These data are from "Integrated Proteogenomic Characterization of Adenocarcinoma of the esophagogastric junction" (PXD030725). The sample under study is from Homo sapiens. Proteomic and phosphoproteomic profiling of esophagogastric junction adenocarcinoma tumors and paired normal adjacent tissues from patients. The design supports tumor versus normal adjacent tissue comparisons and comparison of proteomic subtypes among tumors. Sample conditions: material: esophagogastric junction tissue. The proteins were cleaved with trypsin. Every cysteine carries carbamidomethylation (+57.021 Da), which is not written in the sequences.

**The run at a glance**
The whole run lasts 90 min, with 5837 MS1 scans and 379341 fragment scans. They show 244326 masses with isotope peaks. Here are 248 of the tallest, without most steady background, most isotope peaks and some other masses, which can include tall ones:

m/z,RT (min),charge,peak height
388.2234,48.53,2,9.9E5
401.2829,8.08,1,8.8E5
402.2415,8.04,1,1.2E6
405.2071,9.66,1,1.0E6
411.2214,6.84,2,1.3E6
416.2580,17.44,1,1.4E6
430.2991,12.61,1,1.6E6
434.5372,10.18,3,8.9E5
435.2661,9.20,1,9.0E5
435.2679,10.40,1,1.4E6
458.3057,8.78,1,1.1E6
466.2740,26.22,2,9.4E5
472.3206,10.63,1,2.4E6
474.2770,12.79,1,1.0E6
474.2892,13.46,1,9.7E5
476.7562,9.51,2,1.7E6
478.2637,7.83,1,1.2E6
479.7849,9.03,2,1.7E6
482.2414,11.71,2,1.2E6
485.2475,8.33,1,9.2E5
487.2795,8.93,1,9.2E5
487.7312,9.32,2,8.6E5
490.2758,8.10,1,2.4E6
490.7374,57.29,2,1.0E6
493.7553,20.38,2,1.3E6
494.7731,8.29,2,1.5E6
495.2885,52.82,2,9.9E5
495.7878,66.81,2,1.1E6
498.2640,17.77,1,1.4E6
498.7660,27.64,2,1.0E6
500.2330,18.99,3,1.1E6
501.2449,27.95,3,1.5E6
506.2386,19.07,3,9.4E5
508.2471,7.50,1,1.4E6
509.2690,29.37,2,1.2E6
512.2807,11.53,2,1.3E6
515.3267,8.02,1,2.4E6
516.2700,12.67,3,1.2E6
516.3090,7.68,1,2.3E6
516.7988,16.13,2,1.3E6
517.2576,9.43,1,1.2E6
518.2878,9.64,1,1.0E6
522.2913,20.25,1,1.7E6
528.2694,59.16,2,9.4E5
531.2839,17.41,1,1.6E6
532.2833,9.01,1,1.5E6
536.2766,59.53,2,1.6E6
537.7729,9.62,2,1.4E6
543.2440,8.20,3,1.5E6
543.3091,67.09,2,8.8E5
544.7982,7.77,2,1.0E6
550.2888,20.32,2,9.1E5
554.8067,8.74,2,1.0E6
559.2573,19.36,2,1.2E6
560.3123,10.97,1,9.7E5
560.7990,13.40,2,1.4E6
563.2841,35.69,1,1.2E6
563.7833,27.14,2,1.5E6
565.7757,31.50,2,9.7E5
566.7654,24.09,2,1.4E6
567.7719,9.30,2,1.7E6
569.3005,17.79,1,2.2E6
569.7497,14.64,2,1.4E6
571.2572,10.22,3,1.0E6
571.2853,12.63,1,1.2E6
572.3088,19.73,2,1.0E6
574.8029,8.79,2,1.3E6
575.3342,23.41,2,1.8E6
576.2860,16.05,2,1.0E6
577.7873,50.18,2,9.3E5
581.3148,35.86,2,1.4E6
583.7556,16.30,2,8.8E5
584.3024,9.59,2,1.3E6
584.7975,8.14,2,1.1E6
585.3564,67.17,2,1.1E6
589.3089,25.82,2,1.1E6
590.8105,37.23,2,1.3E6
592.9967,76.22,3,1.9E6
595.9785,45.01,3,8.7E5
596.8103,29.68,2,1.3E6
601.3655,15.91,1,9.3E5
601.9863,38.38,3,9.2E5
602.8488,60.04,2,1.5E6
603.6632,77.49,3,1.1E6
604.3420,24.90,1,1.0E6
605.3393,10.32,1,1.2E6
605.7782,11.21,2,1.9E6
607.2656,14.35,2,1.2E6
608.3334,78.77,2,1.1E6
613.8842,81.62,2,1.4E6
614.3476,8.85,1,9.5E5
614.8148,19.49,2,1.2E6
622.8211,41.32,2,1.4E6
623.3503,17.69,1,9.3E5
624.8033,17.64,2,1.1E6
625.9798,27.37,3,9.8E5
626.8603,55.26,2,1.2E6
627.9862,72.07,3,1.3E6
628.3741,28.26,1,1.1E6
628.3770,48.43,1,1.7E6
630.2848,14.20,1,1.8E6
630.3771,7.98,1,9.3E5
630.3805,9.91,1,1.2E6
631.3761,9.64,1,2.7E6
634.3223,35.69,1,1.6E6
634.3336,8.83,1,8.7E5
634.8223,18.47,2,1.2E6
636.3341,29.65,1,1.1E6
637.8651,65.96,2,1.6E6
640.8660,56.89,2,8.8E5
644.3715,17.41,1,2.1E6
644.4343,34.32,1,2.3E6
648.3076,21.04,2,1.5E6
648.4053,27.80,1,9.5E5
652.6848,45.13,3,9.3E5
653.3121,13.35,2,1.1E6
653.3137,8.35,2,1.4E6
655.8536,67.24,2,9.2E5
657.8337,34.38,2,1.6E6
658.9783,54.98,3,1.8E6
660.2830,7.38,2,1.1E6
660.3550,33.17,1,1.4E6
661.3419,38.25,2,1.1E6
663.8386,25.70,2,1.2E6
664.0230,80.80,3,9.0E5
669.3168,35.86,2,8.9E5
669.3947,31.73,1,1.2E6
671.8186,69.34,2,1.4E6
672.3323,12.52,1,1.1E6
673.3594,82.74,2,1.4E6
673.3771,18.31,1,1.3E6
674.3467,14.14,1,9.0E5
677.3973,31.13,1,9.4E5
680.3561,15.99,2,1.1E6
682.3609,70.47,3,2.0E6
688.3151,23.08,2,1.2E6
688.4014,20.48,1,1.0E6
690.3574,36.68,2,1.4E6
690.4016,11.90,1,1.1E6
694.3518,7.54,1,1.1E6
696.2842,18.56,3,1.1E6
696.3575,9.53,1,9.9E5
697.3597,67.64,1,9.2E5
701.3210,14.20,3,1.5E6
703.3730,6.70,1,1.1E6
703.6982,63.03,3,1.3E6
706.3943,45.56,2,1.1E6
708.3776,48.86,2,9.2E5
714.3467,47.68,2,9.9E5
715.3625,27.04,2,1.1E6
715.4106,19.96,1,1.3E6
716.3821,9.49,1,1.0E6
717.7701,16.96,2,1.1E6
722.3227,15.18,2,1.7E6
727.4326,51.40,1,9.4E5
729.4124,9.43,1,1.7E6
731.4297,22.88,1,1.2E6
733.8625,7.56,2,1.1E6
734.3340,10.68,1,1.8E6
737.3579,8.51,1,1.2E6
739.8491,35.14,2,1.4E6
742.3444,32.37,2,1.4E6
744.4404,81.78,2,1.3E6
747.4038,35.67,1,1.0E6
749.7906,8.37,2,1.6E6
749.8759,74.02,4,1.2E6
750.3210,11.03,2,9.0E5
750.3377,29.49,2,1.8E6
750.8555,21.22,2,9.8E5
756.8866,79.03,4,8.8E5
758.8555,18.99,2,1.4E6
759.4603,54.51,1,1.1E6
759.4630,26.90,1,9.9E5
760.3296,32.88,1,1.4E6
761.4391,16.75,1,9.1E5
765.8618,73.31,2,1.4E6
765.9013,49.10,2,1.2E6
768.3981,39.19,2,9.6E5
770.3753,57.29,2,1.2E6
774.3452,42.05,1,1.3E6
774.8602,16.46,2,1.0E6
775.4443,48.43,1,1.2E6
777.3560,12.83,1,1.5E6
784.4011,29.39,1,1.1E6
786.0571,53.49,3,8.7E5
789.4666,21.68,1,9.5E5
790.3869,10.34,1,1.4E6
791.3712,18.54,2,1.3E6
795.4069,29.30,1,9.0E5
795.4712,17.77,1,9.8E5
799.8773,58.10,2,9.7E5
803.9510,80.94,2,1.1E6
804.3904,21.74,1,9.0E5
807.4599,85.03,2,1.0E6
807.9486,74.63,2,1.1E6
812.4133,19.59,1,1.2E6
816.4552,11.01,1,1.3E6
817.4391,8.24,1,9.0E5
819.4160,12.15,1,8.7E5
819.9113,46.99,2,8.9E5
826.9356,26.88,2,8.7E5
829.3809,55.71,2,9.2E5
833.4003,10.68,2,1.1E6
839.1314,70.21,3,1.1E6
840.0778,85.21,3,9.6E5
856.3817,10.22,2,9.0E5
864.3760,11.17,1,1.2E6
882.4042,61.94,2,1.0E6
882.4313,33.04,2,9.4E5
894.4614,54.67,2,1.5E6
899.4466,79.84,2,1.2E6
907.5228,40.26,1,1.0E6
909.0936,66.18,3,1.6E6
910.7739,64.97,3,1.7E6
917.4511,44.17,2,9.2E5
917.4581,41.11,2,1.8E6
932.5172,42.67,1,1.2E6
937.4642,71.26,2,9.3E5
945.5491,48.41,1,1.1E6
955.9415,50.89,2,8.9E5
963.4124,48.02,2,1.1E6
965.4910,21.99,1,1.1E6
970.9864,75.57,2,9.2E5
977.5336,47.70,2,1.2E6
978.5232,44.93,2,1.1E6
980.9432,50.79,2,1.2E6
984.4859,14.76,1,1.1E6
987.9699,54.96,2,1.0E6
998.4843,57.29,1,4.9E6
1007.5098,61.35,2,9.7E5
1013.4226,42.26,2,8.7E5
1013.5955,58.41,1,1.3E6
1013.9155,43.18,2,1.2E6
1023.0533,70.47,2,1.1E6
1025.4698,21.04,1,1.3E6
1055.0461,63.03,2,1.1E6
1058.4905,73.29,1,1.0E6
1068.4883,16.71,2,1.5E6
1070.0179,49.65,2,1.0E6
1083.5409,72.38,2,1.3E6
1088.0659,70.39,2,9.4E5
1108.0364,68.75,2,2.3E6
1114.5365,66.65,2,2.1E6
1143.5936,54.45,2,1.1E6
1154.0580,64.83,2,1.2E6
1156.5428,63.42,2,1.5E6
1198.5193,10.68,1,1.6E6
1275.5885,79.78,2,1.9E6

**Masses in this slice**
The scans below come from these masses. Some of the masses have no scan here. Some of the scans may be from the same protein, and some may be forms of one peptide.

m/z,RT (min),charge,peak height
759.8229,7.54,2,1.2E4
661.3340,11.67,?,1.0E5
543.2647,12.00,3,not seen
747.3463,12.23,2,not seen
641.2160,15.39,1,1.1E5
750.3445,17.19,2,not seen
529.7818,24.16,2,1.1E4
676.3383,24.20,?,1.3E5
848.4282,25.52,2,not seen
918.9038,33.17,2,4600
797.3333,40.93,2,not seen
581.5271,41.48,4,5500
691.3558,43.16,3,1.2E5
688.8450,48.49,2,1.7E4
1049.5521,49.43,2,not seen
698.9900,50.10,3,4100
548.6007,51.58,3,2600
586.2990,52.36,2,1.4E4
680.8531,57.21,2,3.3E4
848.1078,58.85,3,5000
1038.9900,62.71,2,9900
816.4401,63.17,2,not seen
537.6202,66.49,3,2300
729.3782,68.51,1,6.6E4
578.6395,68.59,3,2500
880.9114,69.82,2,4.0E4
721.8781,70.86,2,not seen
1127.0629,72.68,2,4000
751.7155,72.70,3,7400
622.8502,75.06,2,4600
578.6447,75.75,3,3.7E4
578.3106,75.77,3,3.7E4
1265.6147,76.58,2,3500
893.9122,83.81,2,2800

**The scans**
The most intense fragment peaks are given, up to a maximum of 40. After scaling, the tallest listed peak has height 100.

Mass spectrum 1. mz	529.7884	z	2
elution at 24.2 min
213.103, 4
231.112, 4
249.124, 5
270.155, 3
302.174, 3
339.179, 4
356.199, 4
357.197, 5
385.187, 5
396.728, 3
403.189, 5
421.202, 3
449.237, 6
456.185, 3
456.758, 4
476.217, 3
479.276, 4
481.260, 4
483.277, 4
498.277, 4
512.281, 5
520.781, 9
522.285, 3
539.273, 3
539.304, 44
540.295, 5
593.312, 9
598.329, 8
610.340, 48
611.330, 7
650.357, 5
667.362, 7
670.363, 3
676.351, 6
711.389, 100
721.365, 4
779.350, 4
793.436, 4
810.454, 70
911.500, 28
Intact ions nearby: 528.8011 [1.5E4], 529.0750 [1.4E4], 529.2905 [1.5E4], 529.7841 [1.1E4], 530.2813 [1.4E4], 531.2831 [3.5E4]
Candidate: FTVTAGHLGR, 0.99
From: Zinc finger ZZ-type and EF-hand domain-containing protein 1 (ZZEF1, O43149)
Annotation: 231.112 (b2-18) | 249.124 (b2) | 270.155 (y5^2) | 356.199 (y7^2) | 396.728 (y8-18^2) | 449.237 (b4) | 520.781 (precursor-18^2) | 522.285 (y5-17) | 539.304 (y5) | 593.312 (y6-17) | 610.340 (y6) | 711.389 (y7) | 793.436 (y8-17) | 810.454 (y8) | 911.500 (y9)

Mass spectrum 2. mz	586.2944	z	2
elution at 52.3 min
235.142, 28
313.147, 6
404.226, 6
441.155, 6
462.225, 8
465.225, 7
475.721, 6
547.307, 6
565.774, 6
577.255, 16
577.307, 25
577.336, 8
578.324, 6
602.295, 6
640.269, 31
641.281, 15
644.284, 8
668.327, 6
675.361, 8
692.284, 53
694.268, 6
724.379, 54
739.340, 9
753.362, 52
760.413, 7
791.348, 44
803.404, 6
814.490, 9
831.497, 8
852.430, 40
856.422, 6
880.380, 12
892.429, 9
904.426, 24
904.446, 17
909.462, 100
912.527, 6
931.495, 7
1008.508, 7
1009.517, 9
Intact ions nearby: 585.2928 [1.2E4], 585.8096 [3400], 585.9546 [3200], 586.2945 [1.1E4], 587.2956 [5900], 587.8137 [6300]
Candidate: YVGQFLASMR, 0.90
From: Zinc finger ZZ-type and EF-hand domain-containing protein 1 (ZZEF1, O43149)
Annotation: 235.142 (a2) | 577.307 (y5) | 724.379 (y6) | 852.430 (y7) | 892.429 (y8-17) | 909.462 (y8)

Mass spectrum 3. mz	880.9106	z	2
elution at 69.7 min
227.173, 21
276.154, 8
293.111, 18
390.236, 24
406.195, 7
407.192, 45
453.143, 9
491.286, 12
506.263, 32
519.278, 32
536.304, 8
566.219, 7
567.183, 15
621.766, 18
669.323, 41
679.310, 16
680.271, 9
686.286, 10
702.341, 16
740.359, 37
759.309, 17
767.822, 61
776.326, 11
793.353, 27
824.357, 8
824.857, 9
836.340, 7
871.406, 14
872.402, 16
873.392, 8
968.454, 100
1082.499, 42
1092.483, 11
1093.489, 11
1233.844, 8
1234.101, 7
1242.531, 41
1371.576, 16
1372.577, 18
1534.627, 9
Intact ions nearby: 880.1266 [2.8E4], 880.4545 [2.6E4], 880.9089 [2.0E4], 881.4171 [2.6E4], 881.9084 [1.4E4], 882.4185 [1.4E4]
Candidate: LLYECNPMAYVMEK, 0.99
From: Fructose-1,6-bisphosphatase 1 (FBP1, P09467)
Annotation: 227.173 (b2) | 276.154 (y2) | 293.111 (internal YE) | 390.236 (b3) | 406.195 (internal LYE) | 407.192 (y3) | 453.143 (internal YEC) | 491.286 (a4) | 506.263 (y4) | 519.278 (b4) | 567.183 (internal YECN) | 621.766 (y10^2) | 669.323 (y5) | 679.310 (b5) | 686.286 (y11^2) | 740.359 (y6) | 759.309 (y12-17^2) | 767.822 (y12^2) | 776.326 (b6-17) | 793.353 (b6) | 824.357 (y13^2) | 824.857 (y13^2 13C) | 871.406 (y7) | 872.402 (precursor-17^2) | 873.392 (b7-17) | 968.454 (y8) | 1082.499 (y9) | 1092.483 (b9) | 1093.489 (b9 13C) | 1242.531 (y10) | 1371.576 (y11) | 1372.577 (y11 13C) | 1534.627 (y12)

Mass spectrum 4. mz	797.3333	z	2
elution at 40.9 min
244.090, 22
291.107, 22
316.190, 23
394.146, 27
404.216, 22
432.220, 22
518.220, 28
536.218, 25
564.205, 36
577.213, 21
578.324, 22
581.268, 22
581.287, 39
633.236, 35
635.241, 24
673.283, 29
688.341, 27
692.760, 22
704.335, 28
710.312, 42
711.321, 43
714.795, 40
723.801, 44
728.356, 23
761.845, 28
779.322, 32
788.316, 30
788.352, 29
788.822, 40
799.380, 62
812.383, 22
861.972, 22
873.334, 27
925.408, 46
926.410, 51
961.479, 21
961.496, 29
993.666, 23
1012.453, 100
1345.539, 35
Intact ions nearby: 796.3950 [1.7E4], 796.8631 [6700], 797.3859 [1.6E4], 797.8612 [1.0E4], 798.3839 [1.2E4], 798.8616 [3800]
Candidate: FTSDMSNTEWGYR, 0.99
From: Zinc finger ZZ-type and EF-hand domain-containing protein 1 (ZZEF1, O43149)
Annotation: 564.205 (b5-18) | 581.287 (y4) | 673.283 (y11^2) | 710.312 (y5) | 714.795 (y12-18^2) | 723.801 (y12^2) | 788.316 (precursor-18^2) | 788.822 (precursor-17^2) | 925.408 (y7) | 926.410 (y7 13C) | 1012.453 (y8) | 1345.539 (y11)

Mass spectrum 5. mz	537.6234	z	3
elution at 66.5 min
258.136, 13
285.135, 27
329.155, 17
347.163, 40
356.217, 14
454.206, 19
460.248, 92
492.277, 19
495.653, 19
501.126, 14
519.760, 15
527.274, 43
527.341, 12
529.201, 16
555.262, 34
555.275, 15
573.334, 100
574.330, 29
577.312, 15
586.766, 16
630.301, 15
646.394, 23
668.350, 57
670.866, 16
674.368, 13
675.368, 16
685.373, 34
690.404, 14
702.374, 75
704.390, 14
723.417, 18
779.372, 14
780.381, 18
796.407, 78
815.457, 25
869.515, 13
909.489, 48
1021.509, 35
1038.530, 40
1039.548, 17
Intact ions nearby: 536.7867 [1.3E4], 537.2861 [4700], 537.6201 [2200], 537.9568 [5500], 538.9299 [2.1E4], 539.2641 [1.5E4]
Candidate: NGVHFLQLELIN(deam)GR, 0.95
From: Guanine nucleotide-exchange factor SEC12 (PREB, Q9HCU5)
Annotation: 285.135 (internal HF) | 329.155 (y3-18) | 347.163 (y3) | 356.217 (internal LEL) | 460.248 (y4) | 555.262 (b5) | 573.334 (y5) | 668.350 (b6) | 670.866 (y11^2) | 702.374 (y6) | 779.372 (b7-17) | 796.407 (b7) | 815.457 (y7) | 909.489 (b8) | 1021.509 (b9-17) | 1038.530 (b9)

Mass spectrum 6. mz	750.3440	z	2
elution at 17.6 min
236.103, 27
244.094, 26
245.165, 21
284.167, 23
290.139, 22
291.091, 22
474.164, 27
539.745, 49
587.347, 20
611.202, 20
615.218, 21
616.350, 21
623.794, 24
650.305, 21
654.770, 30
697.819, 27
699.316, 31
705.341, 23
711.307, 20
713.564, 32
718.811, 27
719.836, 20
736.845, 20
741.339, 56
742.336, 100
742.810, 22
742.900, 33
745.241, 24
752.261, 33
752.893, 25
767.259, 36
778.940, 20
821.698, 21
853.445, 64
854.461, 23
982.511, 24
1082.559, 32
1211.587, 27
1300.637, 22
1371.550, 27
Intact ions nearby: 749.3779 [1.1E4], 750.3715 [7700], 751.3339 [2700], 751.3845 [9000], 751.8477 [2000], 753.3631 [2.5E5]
Candidate: CGAETQHEGLELR, 0.90
From: Guanine nucleotide-exchange factor SEC12 (PREB, Q9HCU5)
Annotation: 587.347 (y5) | 654.770 (b12-17^2) | 741.339 (precursor-18^2) | 853.445 (y7) | 1082.559 (y9) | 1211.587 (y10)

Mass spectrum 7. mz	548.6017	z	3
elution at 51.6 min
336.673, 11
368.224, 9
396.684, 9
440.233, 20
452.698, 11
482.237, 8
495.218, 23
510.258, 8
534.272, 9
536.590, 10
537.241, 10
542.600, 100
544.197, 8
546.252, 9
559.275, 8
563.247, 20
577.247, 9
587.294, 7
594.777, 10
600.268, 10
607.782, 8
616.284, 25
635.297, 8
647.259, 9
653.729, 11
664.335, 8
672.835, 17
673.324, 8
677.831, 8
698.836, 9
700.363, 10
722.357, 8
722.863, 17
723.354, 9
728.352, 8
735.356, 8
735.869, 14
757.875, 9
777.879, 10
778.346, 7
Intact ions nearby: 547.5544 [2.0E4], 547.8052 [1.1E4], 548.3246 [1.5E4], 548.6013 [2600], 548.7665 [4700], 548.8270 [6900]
Candidate: EAVLDVIPTDIHQR plus a calcium ion in place of two protons (+37.947 Da), site not determined, 0.90
From: Fructose-1,6-bisphosphatase 1 (FBP1, P09467)
Annotation: 440.233 (y3) | 452.698 (y7^2) | 510.258 (b5-18) | 542.600 (precursor-18^3) | 607.782 (y10-17^2) | 616.284 (y10^2) | 672.835 (y11^2) | 722.357 (y12^2) | 735.356 (b13^2) | 757.875 (y13^2)

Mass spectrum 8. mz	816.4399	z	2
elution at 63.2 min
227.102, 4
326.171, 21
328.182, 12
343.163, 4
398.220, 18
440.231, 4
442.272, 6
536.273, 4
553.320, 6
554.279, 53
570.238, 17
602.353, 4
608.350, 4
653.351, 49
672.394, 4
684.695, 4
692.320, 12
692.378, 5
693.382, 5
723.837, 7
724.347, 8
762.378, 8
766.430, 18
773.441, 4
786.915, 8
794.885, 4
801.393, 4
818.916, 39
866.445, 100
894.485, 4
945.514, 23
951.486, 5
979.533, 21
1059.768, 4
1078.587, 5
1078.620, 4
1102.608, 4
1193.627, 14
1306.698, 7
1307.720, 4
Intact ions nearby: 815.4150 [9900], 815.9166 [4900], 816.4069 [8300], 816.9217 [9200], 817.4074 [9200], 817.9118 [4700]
Candidate: (+26)-EAVLDVIPTDIHQR, 0.90
From: Fructose-1,6-bisphosphatase 1 (FBP1, P09467)
Annotation: 227.102 (b2) | 326.171 (b3) | 440.231 (y3) | 536.273 (b5-18) | 553.320 (y4) | 554.279 (b5) | 653.351 (b6) | 766.430 (b7) | 866.445 (y7) | 979.533 (y8) | 1078.587 (y9) | 1193.627 (y10) | 1306.698 (y11)

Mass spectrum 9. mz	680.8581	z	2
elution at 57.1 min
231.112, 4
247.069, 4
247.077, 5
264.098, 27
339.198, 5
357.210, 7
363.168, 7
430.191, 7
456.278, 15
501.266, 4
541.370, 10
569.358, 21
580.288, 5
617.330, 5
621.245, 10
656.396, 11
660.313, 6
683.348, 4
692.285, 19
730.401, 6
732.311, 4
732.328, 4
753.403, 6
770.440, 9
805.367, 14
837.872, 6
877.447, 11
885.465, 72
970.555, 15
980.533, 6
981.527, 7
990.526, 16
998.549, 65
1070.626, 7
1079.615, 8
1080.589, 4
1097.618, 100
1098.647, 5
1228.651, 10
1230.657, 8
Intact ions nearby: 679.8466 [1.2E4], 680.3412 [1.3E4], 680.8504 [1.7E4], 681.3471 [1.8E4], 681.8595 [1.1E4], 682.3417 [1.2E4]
Candidate: KLDVLSNDLVMN, 0.99
From: Fructose-1,6-bisphosphatase 1 (FBP1, P09467)
Annotation: 247.077 (y2-17) | 264.098 (y2) | 339.198 (b3-18) | 357.210 (b3) | 363.168 (y3) | 430.191 (internal LSND) | 456.278 (b4) | 541.370 (a5) | 569.358 (b5) | 656.396 (b6) | 753.403 (b7-17) | 770.440 (b7) | 885.465 (b8) | 970.555 (a9) | 980.533 (b9-18) | 981.527 (b9-17) | 998.549 (b9) | 1079.615 (b10-18) | 1080.589 (b10-17) | 1097.618 (b10) | 1228.651 (b11)

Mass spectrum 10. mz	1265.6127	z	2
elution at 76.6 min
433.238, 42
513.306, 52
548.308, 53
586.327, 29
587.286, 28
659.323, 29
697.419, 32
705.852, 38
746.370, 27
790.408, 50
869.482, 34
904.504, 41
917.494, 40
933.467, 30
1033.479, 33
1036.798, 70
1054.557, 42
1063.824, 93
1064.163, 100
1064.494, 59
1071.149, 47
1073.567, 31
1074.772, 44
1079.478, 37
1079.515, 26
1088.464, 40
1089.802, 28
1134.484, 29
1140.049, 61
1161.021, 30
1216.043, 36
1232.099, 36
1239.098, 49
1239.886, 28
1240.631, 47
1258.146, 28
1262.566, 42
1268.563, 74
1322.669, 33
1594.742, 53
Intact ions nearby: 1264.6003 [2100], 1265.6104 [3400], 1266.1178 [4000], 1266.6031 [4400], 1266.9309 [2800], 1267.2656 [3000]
Candidate: SLLAYSDPWSCPVGQQLDPIQR, 0.65
From: Ran-binding protein 10 (RANBP10, Q6VN20), if the peptide is right
Annotation: 513.306 (y4) | 548.308 (b5) | 705.852 (y12^2) | 869.482 (y7) | 1033.479 (b9) | 1054.557 (y9) | 1064.494 (y18-18^2) | 1262.566 (b11-18)

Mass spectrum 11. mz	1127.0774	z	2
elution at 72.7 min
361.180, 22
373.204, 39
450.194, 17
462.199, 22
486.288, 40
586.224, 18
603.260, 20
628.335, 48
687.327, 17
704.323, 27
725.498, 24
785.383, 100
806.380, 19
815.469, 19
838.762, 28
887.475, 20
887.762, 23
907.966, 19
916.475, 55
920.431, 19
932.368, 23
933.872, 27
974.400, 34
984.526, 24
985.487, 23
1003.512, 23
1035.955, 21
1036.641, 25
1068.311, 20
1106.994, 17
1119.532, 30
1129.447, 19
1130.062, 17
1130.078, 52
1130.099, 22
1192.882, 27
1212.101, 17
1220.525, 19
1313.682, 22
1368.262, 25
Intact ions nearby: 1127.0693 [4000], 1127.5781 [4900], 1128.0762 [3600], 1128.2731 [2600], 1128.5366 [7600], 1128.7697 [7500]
Candidate: SLCTYFSDKDPGGLLLLPEK, 0.90
From: Zinc finger ZZ-type and EF-hand domain-containing protein 1 (ZZEF1, O43149)
Annotation: 373.204 (y3) | 462.199 (b4) | 486.288 (y4) | 887.475 (y16-18^2) | 974.400 (b8) | 1036.641 (y10)

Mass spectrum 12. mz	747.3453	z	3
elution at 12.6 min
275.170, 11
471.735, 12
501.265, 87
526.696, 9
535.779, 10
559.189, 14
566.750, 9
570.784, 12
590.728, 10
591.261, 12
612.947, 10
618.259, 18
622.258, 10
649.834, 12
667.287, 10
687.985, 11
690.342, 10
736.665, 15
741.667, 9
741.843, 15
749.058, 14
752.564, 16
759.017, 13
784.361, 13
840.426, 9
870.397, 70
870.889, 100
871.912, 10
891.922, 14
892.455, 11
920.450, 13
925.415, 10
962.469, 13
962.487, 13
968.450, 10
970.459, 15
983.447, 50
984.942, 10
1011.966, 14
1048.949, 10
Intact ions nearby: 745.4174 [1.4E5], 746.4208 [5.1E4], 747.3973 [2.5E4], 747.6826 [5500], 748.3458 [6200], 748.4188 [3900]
Candidate: GDREEEVERPVSSPGDPEQK, 0.90
From: Zinc finger ZZ-type and EF-hand domain-containing protein 1 (ZZEF1, O43149)
Annotation: 275.170 (y2) | 501.265 (y4) | 570.784 (y11^2) | 741.667 (precursor-17^3) | 784.361 (b14^2) | 870.397 (b16^2) | 891.922 (y16^2) | 983.447 (b18^2)

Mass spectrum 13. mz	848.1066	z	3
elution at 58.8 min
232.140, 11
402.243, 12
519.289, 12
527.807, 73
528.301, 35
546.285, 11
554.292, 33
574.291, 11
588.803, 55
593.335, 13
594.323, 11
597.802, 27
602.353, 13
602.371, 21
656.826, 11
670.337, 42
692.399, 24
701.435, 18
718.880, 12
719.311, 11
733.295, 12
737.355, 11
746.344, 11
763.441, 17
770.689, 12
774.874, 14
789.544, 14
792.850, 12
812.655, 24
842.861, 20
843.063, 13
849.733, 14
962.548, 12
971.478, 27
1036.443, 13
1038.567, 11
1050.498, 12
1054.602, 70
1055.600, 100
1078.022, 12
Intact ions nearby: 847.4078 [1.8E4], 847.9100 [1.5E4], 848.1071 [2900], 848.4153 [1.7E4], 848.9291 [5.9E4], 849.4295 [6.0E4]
Candidate: HLSIAVAATDQSYMPQQVTVAVGR, 0.90
From: Zinc finger ZZ-type and EF-hand domain-containing protein 1 (ZZEF1, O43149)
Annotation: 232.140 (y2) | 402.243 (y4) | 519.289 (y10-17^2) | 527.807 (y10^2) | 554.292 (b11^2) | 588.803 (b12-18^2) | 593.335 (y11^2) | 597.802 (b12^2) | 602.371 (y6) | 670.337 (b13-18^2) | 692.399 (b7) | 701.435 (y7) | 763.441 (b8) | 1054.602 (y10)

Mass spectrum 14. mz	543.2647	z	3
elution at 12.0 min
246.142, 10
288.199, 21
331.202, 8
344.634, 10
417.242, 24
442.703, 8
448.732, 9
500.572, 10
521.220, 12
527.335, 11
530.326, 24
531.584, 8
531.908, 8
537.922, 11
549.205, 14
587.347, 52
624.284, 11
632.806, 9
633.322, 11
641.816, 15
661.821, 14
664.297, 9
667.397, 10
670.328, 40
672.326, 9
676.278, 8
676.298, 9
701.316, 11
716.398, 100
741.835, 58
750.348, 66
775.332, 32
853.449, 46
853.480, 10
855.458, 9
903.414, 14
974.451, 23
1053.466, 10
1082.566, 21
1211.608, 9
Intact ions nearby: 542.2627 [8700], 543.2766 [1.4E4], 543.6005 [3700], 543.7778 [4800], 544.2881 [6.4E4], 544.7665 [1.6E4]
Compared with scan 6, the neutral mass is about 128.10 Da heavier. Recurring here: scan 6's y5, y7, y9 and y10.
Candidate: KCGAETQHEGLELR, 0.99
From: Guanine nucleotide-exchange factor SEC12 (PREB, Q9HCU5)
Annotation: 288.199 (y2) | 417.242 (y3) | 521.220 (b9^2) | 530.326 (y4) | 587.347 (y5) | 632.806 (y11-18^2) | 641.816 (y11^2) | 661.821 (y12-17^2) | 670.328 (y12^2) | 716.398 (y6) | 741.835 (y13-17^2) | 750.348 (y13^2) | 775.332 (b7) | 853.449 (y7) | 1082.566 (y9) | 1211.608 (y10)

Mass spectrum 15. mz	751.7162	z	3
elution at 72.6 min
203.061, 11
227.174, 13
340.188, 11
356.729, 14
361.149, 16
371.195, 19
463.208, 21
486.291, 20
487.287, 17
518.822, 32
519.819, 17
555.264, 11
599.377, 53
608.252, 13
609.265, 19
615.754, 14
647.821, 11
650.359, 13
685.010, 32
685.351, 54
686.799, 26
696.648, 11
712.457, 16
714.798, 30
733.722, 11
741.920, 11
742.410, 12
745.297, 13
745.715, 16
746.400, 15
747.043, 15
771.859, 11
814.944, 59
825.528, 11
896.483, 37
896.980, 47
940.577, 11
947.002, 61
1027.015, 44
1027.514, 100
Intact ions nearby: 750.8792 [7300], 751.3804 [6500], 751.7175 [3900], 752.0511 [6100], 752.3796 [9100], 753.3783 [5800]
Candidate: SLCTYFSDKDPGGLLLLPEK, 0.90
From: Zinc finger ZZ-type and EF-hand domain-containing protein 1 (ZZEF1, O43149)
Annotation: 227.174 (internal LL) | 340.188 (internal LPE) | 356.729 (y6^2) | 361.149 (b3) | 486.291 (y4) | 518.822 (y10^2) | 599.377 (y5) | 609.265 (b10^2) | 685.010 (y18^3) | 685.351 (y18^3 13C) | 712.457 (y6) | 714.798 (b13^2) | 745.715 (precursor-18^3) | 814.944 (y15^2) | 825.528 (y7) | 896.483 (y16^2) | 896.980 (y16^2 13C) | 947.002 (y17^2) | 1027.015 (y18^2) | 1027.514 (y18^2 13C)

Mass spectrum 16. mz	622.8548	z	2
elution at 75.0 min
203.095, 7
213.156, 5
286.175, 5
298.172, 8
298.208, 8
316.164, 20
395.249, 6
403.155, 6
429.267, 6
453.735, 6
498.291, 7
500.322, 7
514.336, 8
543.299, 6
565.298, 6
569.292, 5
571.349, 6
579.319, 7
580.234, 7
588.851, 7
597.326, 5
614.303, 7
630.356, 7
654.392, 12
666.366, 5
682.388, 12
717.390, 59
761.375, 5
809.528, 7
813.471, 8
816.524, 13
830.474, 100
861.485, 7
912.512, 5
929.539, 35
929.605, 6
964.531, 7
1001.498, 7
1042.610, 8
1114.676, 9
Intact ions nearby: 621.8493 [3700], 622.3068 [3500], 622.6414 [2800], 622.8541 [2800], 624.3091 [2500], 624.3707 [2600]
Candidate: MALVLSSPLWK, 0.99
From: Zinc finger ZZ-type and EF-hand domain-containing protein 1 (ZZEF1, O43149)
Annotation: 213.156 (internal LV) | 298.172 (internal SPL) | 316.164 (b3) | 597.326 (b6-18) | 630.356 (y5) | 717.390 (y6) | 830.474 (y7) | 912.512 (b9) | 929.539 (y8) | 1042.610 (y9)

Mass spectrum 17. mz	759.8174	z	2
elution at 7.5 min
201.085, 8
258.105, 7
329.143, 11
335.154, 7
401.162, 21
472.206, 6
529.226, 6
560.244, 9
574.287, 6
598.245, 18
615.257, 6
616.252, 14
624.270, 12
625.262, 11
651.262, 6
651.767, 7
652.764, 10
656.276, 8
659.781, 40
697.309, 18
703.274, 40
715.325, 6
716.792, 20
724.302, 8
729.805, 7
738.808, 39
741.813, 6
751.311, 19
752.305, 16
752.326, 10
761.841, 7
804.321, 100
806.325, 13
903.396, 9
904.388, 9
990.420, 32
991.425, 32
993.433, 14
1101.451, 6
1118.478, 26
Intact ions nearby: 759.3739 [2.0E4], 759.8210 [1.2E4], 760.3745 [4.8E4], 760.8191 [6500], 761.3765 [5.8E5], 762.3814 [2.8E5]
Candidate: AEAEQSVTCAHCR, 0.99
From: Zinc finger ZZ-type and EF-hand domain-containing protein 1 (ZZEF1, O43149)
Annotation: 201.085 (b2) | 258.105 (internal EQ) | 329.143 (internal AEQ) | 335.154 (y2) | 401.162 (b4) | 472.206 (y3) | 529.226 (b5) | 598.245 (b6-18) | 615.257 (y10-18^2) | 616.252 (b6) | 624.270 (y10^2) | 651.262 (y11-17^2) | 651.767 (y11-17^2 13C) | 659.781 (y11^2) | 697.309 (b7-18) | 703.274 (y5) | 715.325 (b7) | 724.302 (y12^2) | 751.311 (precursor-17^2) | 804.321 (y6) | 903.396 (y7) | 990.420 (y8) | 991.425 (y8 13C) | 1101.451 (y9-17) | 1118.478 (y9)

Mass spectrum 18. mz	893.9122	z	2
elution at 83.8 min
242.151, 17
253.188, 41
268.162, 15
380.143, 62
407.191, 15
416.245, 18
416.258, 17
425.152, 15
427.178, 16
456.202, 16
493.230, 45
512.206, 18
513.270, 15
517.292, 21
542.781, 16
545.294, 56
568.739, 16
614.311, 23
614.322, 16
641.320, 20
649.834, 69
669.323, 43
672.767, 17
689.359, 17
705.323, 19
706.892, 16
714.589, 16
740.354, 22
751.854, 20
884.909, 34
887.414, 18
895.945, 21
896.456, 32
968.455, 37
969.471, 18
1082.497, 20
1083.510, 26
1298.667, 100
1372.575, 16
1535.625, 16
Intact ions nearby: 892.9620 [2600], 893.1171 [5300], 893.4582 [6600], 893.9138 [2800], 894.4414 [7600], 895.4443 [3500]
Relative to scan 3, the neutral mass is about 26.00 Da heavier. Shared peaks include scan 3's y3, y5, y6, y8 and y9. Shifted by that mass: that scan's b4 to 545.294, b5 to 705.323.
Candidate: (+26)-LLYECNPMAYVMEK, 0.90
From: Fructose-1,6-bisphosphatase 1 (FBP1, P09467)
Annotation: 253.188 (b2) | 407.191 (y3) | 416.258 (b3) | 545.294 (b4) | 669.323 (y5) | 705.323 (b5) | 740.354 (y6) | 884.909 (precursor-18^2) | 968.455 (y8) | 1082.497 (y9) | 1083.510 (y9 13C)

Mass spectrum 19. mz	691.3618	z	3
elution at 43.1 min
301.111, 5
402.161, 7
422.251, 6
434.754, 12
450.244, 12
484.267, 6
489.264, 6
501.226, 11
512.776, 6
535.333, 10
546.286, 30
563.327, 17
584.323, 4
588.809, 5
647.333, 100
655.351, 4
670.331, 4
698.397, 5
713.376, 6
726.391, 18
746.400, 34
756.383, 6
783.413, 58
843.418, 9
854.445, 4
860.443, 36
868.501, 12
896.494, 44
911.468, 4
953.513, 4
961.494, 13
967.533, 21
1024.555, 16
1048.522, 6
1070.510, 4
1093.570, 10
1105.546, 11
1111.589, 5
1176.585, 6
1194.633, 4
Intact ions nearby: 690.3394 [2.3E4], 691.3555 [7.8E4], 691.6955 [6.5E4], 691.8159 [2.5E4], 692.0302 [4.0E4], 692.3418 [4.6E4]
Candidate: AGIAHLYGIAGSTNVTGDQVK, 0.99
From: Fructose-1,6-bisphosphatase 1 (FBP1, P09467)
Annotation: 301.111 (internal GDQ) | 402.161 (internal TGDQ) | 422.251 (a5) | 450.244 (b5) | 484.267 (b10^2) | 489.264 (y4) | 512.776 (b11^2) | 535.333 (a6) | 546.286 (y5) | 563.327 (b6) | 647.333 (y6) | 698.397 (a7) | 713.376 (b15^2) | 726.391 (b7) | 746.400 (y7) | 783.413 (b8) | 843.418 (y8-17) | 860.443 (y8) | 868.501 (a9) | 896.494 (b9) | 961.494 (y9) | 967.533 (b10) | 1024.555 (b11) | 1048.522 (y10) | 1093.570 (b12-18) | 1105.546 (y11) | 1111.589 (b12) | 1176.585 (y12) | 1194.633 (b13-18)

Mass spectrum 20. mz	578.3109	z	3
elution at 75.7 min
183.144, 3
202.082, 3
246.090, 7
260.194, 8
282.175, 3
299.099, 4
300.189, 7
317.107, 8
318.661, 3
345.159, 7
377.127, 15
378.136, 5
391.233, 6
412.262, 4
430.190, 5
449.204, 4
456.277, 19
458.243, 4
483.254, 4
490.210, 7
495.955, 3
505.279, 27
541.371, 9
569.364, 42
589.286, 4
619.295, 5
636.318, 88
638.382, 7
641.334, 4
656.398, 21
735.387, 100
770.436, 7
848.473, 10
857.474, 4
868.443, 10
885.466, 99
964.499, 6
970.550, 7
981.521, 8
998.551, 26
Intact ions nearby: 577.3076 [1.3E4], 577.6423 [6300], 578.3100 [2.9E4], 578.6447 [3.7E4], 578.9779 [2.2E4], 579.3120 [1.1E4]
Compared with scan 9, this peptide measures about 372.21 Da heavier. Shared peaks include scan 9's b4, b5, b6, b7, b8 and b9. Moved by the same mass: scan 9's y2 to 636.318 (y5 here), y3 to 735.387 (y6 here).
Candidate: KLDVLSNDLVMNMLK, 0.99
From: Fructose-1,6-bisphosphatase 1 (FBP1, P09467)
Annotation: 202.082 (internal SN) | 246.090 (internal MN) | 260.194 (y2) | 299.099 (internal SND-18) | 300.189 (internal VLS) | 317.107 (internal SND) | 318.661 (y5^2) | 345.159 (internal VMN) | 377.127 (internal MNM) | 391.233 (y3) | 430.190 (internal LSND) | 456.277 (b4) | 458.243 (internal LVMN) | 490.210 (internal MNML) | 505.279 (y4) | 541.371 (a5) | 569.364 (b5) | 619.295 (y5-17) | 636.318 (y5) | 638.382 (b6-18) | 656.398 (b6) | 735.387 (y6) | 770.436 (b7) | 848.473 (y7) | 857.474 (a8) | 868.443 (b8-17) | 885.466 (b8) | 970.550 (a9) | 981.521 (b9-17) | 998.551 (b9)

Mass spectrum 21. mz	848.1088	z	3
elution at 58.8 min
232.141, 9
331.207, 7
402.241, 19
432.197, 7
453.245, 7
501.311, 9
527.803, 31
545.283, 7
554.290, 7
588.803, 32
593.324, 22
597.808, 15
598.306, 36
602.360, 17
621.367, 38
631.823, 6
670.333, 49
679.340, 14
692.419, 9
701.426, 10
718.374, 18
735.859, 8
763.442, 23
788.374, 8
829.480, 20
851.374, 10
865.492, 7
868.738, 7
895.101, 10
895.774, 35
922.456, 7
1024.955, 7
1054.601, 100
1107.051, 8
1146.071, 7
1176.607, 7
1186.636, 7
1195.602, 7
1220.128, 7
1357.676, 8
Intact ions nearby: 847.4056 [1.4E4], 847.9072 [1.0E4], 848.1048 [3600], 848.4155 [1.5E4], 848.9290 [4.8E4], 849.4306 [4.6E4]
The same precursor as scan 13 and at about the same time. The peaks in common include scan 13's b12^2, y2, y4, y6, y7, y10, y10^2 and y11^2.
Candidate: HLSIAVAATDQSYMPQQVTVAVGR, 0.99
From: Zinc finger ZZ-type and EF-hand domain-containing protein 1 (ZZEF1, O43149)
Annotation: 232.141 (y2) | 331.207 (y3) | 402.241 (y4) | 453.245 (internal PQQV) | 501.311 (y5) | 527.803 (y10^2) | 545.283 (b11-18^2) | 554.290 (b11^2) | 588.803 (b12-18^2) | 593.324 (y11^2) | 597.808 (b12^2) | 602.360 (y6) | 621.367 (b6) | 670.333 (b13-18^2) | 679.340 (b13^2) | 692.419 (b7) | 701.426 (y7) | 718.374 (y13^2) | 735.859 (b14-18^2) | 763.442 (b8) | 829.480 (y8) | 1054.601 (y10) | 1176.607 (b12-18) | 1357.676 (b13)

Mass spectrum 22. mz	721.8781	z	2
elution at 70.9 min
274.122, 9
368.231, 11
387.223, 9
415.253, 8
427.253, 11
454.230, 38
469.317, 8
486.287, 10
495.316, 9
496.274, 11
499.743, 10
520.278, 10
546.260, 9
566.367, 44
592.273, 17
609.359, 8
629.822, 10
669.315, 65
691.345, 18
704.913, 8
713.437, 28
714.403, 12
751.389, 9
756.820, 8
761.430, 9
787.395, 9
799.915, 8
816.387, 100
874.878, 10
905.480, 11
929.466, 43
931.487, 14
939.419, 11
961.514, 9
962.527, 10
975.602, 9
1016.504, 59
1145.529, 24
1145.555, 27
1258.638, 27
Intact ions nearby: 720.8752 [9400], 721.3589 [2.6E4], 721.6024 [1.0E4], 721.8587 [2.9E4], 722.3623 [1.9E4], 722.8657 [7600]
Candidate: AILESLFSQYSGK, 0.99
From: Zinc finger ZZ-type and EF-hand domain-containing protein 1 (ZZEF1, O43149)
Annotation: 427.253 (b4) | 454.230 (y4) | 496.274 (b5-18) | 499.743 (y9-18^2) | 609.359 (b6-18) | 629.822 (y11^2) | 669.315 (y6) | 816.387 (y7) | 929.466 (y8) | 1016.504 (y9) | 1145.555 (y10) | 1258.638 (y11)

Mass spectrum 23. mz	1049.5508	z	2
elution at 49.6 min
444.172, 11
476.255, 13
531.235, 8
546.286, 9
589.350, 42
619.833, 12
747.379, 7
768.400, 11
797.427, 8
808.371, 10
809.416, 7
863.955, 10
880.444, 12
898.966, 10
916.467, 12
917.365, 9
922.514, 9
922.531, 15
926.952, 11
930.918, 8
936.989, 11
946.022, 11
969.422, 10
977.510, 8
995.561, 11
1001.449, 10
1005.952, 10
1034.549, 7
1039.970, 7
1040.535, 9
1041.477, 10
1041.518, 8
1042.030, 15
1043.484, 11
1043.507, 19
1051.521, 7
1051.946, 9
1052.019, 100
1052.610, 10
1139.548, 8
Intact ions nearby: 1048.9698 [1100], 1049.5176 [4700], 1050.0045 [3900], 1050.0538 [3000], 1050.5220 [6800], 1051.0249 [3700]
Candidate: (+26)-AGIAHLYGIAGSTNVTGDQVK, 0.30
From: Fructose-1,6-bisphosphatase 1 (FBP1, P09467), if the peptide is right
Annotation: 476.255 (b5) | 546.286 (y5) | 589.350 (b6) | 619.833 (b13^2) | 768.400 (b16-17^2) | 809.416 (b8) | 880.444 (y17^2) | 922.514 (b9) | 926.952 (b19^2) | 1040.535 (precursor-18^2)

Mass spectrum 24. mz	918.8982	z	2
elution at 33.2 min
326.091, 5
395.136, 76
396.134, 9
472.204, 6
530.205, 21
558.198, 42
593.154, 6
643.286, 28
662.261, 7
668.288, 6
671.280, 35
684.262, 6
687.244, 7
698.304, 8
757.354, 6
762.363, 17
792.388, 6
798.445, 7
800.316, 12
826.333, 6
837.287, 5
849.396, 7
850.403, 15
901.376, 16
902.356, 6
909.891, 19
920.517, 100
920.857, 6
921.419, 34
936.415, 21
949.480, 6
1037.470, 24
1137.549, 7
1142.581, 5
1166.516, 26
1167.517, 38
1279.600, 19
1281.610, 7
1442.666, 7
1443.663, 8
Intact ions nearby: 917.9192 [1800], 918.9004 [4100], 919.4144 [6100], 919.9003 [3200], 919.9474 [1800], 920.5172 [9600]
Candidate: CYAYIETSSNSADIDK, 0.99
From: Zinc finger ZZ-type and EF-hand domain-containing protein 1 (ZZEF1, O43149)
Annotation: 395.136 (b3) | 530.205 (a4) | 558.198 (b4) | 643.286 (a5) | 671.280 (b5) | 757.354 (y14^2) | 762.363 (y7) | 849.396 (y8) | 901.376 (b7) | 909.891 (precursor-18^2) | 936.415 (y9) | 1037.470 (y10) | 1166.516 (y11) | 1279.600 (y12) | 1442.666 (y13) | 1443.663 (y13 13C)

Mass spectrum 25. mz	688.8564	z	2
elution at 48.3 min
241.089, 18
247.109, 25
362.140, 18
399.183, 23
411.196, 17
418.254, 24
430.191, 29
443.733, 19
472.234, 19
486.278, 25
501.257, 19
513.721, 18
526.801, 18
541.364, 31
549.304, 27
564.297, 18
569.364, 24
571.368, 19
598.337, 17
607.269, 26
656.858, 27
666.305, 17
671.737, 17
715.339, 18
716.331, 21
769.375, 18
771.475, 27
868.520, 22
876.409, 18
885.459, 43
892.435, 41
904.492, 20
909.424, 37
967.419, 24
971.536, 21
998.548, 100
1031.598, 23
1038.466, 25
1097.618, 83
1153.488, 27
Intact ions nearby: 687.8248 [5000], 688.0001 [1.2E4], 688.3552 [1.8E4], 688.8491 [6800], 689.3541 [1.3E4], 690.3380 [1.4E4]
Relative to scan 9, this peptide measures about 16.00 Da heavier. Shared peaks include scan 9's b5, b8, b9 and b10.
Candidate: KLDVLSNDLVM(ox)N, 0.70
From: Fructose-1,6-bisphosphatase 1 (FBP1, P09467), if the peptide is right
Annotation: 362.140 (y3-17) | 430.191 (internal LSND) | 541.364 (a5) | 549.304 (b10^2) | 569.364 (b5) | 607.269 (y5) | 656.858 (precursor-64^2) | 885.459 (b8) | 998.548 (b9) | 1097.618 (b10)

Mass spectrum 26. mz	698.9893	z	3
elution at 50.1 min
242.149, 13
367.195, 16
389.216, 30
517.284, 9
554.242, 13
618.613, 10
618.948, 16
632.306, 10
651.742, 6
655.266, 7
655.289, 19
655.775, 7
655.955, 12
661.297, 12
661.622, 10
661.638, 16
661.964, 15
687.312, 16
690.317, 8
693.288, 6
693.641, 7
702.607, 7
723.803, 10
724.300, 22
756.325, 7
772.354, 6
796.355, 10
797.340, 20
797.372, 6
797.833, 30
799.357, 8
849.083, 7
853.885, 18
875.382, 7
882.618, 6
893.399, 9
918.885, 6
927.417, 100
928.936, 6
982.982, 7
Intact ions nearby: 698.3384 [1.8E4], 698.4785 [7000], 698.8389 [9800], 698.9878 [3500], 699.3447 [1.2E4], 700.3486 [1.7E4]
Candidate: LQFLFHSDSSHNEWGYK, 0.99
From: Zinc finger ZZ-type and EF-hand domain-containing protein 1 (ZZEF1, O43149)
Annotation: 242.149 (b2) | 367.195 (y3) | 389.216 (b3) | 554.242 (y9^2) | 618.613 (y15^3) | 618.948 (y15^3 13C) | 655.266 (y11^2) | 661.297 (y16^3) | 723.803 (y12^2) | 796.355 (y6) | 797.340 (y13^2) | 853.885 (y14^2) | 893.399 (b15^2) | 918.885 (y15-17^2) | 927.417 (y15^2)

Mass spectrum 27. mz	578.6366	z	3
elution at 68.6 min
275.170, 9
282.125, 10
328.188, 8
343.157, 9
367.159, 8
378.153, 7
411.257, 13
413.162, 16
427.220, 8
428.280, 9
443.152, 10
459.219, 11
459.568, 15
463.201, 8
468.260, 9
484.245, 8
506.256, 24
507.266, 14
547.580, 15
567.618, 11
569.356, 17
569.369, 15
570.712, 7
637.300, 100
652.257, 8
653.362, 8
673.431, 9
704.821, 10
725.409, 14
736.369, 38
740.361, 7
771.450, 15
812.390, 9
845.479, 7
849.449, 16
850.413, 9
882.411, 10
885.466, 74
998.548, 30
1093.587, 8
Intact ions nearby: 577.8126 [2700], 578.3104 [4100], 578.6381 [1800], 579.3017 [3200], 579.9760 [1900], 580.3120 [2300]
Against scan 20, this peptide measures about 0.98 Da heavier. Shared peaks include scan 20's b5, b8 and b9. Moved by the same mass: scan 20's y4 to 506.256, y5 to 637.300, y6 to 736.369, y7 to 849.449.
Candidate: KLDVLSNDLVMN(deam)MLK, 0.85
From: Fructose-1,6-bisphosphatase 1 (FBP1, P09467)
Annotation: 343.157 (internal NDL) | 506.256 (y4) | 569.369 (b5) | 637.300 (y5) | 736.369 (y6) | 849.449 (y7) | 885.466 (b8) | 998.548 (b9)

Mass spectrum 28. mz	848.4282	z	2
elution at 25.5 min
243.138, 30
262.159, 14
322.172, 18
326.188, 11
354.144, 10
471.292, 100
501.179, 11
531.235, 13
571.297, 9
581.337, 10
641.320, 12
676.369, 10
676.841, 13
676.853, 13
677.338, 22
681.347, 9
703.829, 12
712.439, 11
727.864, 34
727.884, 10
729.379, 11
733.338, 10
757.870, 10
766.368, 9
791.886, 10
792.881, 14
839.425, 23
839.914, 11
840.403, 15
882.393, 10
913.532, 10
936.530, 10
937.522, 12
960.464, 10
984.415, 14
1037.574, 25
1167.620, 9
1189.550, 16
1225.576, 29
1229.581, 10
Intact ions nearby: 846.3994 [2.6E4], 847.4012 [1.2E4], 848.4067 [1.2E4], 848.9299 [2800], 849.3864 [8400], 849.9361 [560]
Candidate: LETADETSHLQPLNK, 0.99
From: Zinc finger ZZ-type and EF-hand domain-containing protein 1 (ZZEF1, O43149)
Annotation: 243.138 (b2) | 471.292 (y4) | 641.320 (y11^2) | 676.841 (y12^2) | 712.439 (y6) | 766.368 (b14-18^2) | 791.886 (y14^2) | 839.425 (precursor-18^2) | 839.914 (precursor-17^2) | 936.530 (y8) | 984.415 (b9) | 1037.574 (y9) | 1225.576 (b11)

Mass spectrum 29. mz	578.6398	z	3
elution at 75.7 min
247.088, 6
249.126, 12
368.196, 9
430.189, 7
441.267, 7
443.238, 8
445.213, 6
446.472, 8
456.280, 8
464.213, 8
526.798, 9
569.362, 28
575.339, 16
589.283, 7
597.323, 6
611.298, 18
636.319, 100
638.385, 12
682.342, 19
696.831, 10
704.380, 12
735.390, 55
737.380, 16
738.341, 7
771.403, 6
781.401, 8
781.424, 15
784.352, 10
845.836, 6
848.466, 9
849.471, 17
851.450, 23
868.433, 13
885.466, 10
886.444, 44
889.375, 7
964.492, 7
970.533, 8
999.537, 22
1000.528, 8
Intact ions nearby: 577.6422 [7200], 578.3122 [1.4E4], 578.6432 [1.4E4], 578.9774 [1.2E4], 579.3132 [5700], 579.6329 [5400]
Compared with scan 20, this peptide measures about 0.99 Da heavier. Shared peaks include scan 20's b4, b5, y5, y6 and y7. Shifted by that mass: scan 20's b8 to 886.444, b9 to 999.537.
Candidate: KLDVLSN(deam)DLVMNMLK, 0.85
From: Fructose-1,6-bisphosphatase 1 (FBP1, P09467)
Annotation: 368.196 (y6^2) | 441.267 (internal LDVL) | 456.280 (b4) | 569.362 (b5) | 636.319 (y5) | 638.385 (b6-18) | 735.390 (y6) | 848.466 (y7) | 868.433 (b8-18) | 886.444 (b8) | 999.537 (b9)

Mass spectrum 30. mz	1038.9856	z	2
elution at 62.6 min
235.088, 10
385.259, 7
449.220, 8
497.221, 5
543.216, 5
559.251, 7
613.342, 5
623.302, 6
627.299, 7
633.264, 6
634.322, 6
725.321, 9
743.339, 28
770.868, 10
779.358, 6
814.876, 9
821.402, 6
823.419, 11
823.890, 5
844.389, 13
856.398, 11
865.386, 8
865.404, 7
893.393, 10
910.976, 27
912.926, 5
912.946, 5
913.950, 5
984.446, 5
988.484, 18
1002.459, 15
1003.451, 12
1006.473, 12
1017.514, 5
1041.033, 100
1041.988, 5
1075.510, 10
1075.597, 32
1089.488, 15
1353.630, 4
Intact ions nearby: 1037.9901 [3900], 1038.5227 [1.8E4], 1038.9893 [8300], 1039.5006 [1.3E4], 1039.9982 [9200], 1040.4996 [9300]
Candidate: GEVPCTVTSASPLEEATLSE, 0.90
From: ATP synthase peripheral stalk subunit OSCP, mitochondrial (ATP5PO, P48047)
Annotation: 235.088 (y2) | 449.220 (y4) | 543.216 (b5) | 559.251 (internal PCTVT) | 725.321 (b7-18) | 743.339 (b7) | 844.389 (b8) | 984.446 (b10-18) | 988.484 (y9) | 1002.459 (b10) | 1075.510 (y10) | 1089.488 (b11)

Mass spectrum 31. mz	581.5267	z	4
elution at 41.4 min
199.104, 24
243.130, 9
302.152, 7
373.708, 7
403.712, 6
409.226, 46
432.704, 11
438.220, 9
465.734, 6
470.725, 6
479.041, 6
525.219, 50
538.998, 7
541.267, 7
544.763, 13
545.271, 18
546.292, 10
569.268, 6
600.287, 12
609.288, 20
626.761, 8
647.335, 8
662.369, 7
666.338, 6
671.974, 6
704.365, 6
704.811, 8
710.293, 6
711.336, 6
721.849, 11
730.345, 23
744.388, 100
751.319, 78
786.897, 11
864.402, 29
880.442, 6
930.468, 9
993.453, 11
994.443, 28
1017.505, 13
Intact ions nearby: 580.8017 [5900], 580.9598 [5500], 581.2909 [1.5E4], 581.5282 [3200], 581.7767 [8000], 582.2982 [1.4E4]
Candidate: HQVCPELELEASWPTHPHR, 0.99
From: Zinc finger ZZ-type and EF-hand domain-containing protein 1 (ZZEF1, O43149)
Annotation: 409.226 (y3) | 432.704 (b7^2) | 465.734 (y7^2) | 525.219 (b4) | 544.763 (y9^2) | 546.292 (y4) | 600.287 (y10-18^2) | 609.288 (y10^2) | 647.335 (y5) | 721.849 (y12-17^2) | 730.345 (y12^2) | 744.388 (y6) | 751.319 (b6) | 786.897 (y13^2) | 864.402 (b7) | 930.468 (y7) | 993.453 (b8) | 1017.505 (y8)

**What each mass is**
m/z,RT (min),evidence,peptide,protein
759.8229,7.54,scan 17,AEAEQSVTCAHCR,ZZEF1
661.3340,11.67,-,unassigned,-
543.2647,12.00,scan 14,KCGAETQHEGLELR,PREB
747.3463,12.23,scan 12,GDREEEVERPVSSPGDPEQK,ZZEF1
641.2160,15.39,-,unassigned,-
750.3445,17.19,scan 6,CGAETQHEGLELR,PREB
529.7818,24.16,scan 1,FTVTAGHLGR,ZZEF1
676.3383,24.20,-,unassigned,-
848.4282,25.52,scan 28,LETADETSHLQPLNK,ZZEF1
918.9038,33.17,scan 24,CYAYIETSSNSADIDK,ZZEF1
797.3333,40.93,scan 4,FTSDMSNTEWGYR,ZZEF1
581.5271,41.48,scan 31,HQVCPELELEASWPTHPHR,ZZEF1
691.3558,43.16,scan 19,AGIAHLYGIAGSTNVTGDQVK,FBP1
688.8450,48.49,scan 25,KLDVLSNDLVM(ox)N (uncertain),"FBP1, if the peptide is right"
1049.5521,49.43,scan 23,(+26)-AGIAHLYGIAGSTNVTGDQVK (only a guess),"FBP1, if the peptide is right"
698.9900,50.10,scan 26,LQFLFHSDSSHNEWGYK,ZZEF1
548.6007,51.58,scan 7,"EAVLDVIPTDIHQR plus a calcium ion in place of two protons (+37.947 Da), site not determined",FBP1
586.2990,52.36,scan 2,YVGQFLASMR,ZZEF1
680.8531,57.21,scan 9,KLDVLSNDLVMN,FBP1
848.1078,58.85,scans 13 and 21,HLSIAVAATDQSYMPQQVTVAVGR,ZZEF1
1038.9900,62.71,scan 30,GEVPCTVTSASPLEEATLSE,ATP5PO
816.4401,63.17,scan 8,(+26)-EAVLDVIPTDIHQR,FBP1
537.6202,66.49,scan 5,NGVHFLQLELIN(deam)GR,PREB
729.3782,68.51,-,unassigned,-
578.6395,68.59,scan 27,KLDVLSNDLVMN(deam)MLK,FBP1
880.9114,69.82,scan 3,LLYECNPMAYVMEK,FBP1
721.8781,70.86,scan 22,AILESLFSQYSGK,ZZEF1
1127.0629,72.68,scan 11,SLCTYFSDKDPGGLLLLPEK,ZZEF1
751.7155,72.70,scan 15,SLCTYFSDKDPGGLLLLPEK,ZZEF1
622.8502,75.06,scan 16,MALVLSSPLWK,ZZEF1
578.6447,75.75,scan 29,KLDVLSN(deam)DLVMNMLK,FBP1
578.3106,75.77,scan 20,KLDVLSNDLVMNMLK,FBP1
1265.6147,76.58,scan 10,SLLAYSDPWSCPVGQQLDPIQR (uncertain),"RANBP10, if the peptide is right"
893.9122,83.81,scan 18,(+26)-LLYECNPMAYVMEK,FBP1

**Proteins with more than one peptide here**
- Scans 1, 2, 4, 11, 12, 13, 15, 16, 17, 21, 22, 24, 26, 28 and 31: 13 peptides of Zinc finger ZZ-type and EF-hand domain-containing protein 1 (ZZEF1, O43149). These scans cover residues 252-267, 300-323, 708-720, 899-918, 997-1019, 1171-1187, 1241-1251, 1256-1274, 1444-1458, 2432-2451 and 2779-2801 of its 2961 residues.
- Scans 3, 7, 8, 9, 18, 19, 20, 27 and 29: 5 peptides of Fructose-1,6-bisphosphatase 1 (FBP1, P09467). These scans cover residues 52-87, 278-291 and 301-314 of its 338 residues. Scans 23 and 25 may belong here too.
- Scans 5, 6 and 14: 3 peptides of Guanine nucleotide-exchange factor SEC12 (PREB, Q9HCU5). These scans cover residues 43-56 and 127-140 of its 417 residues.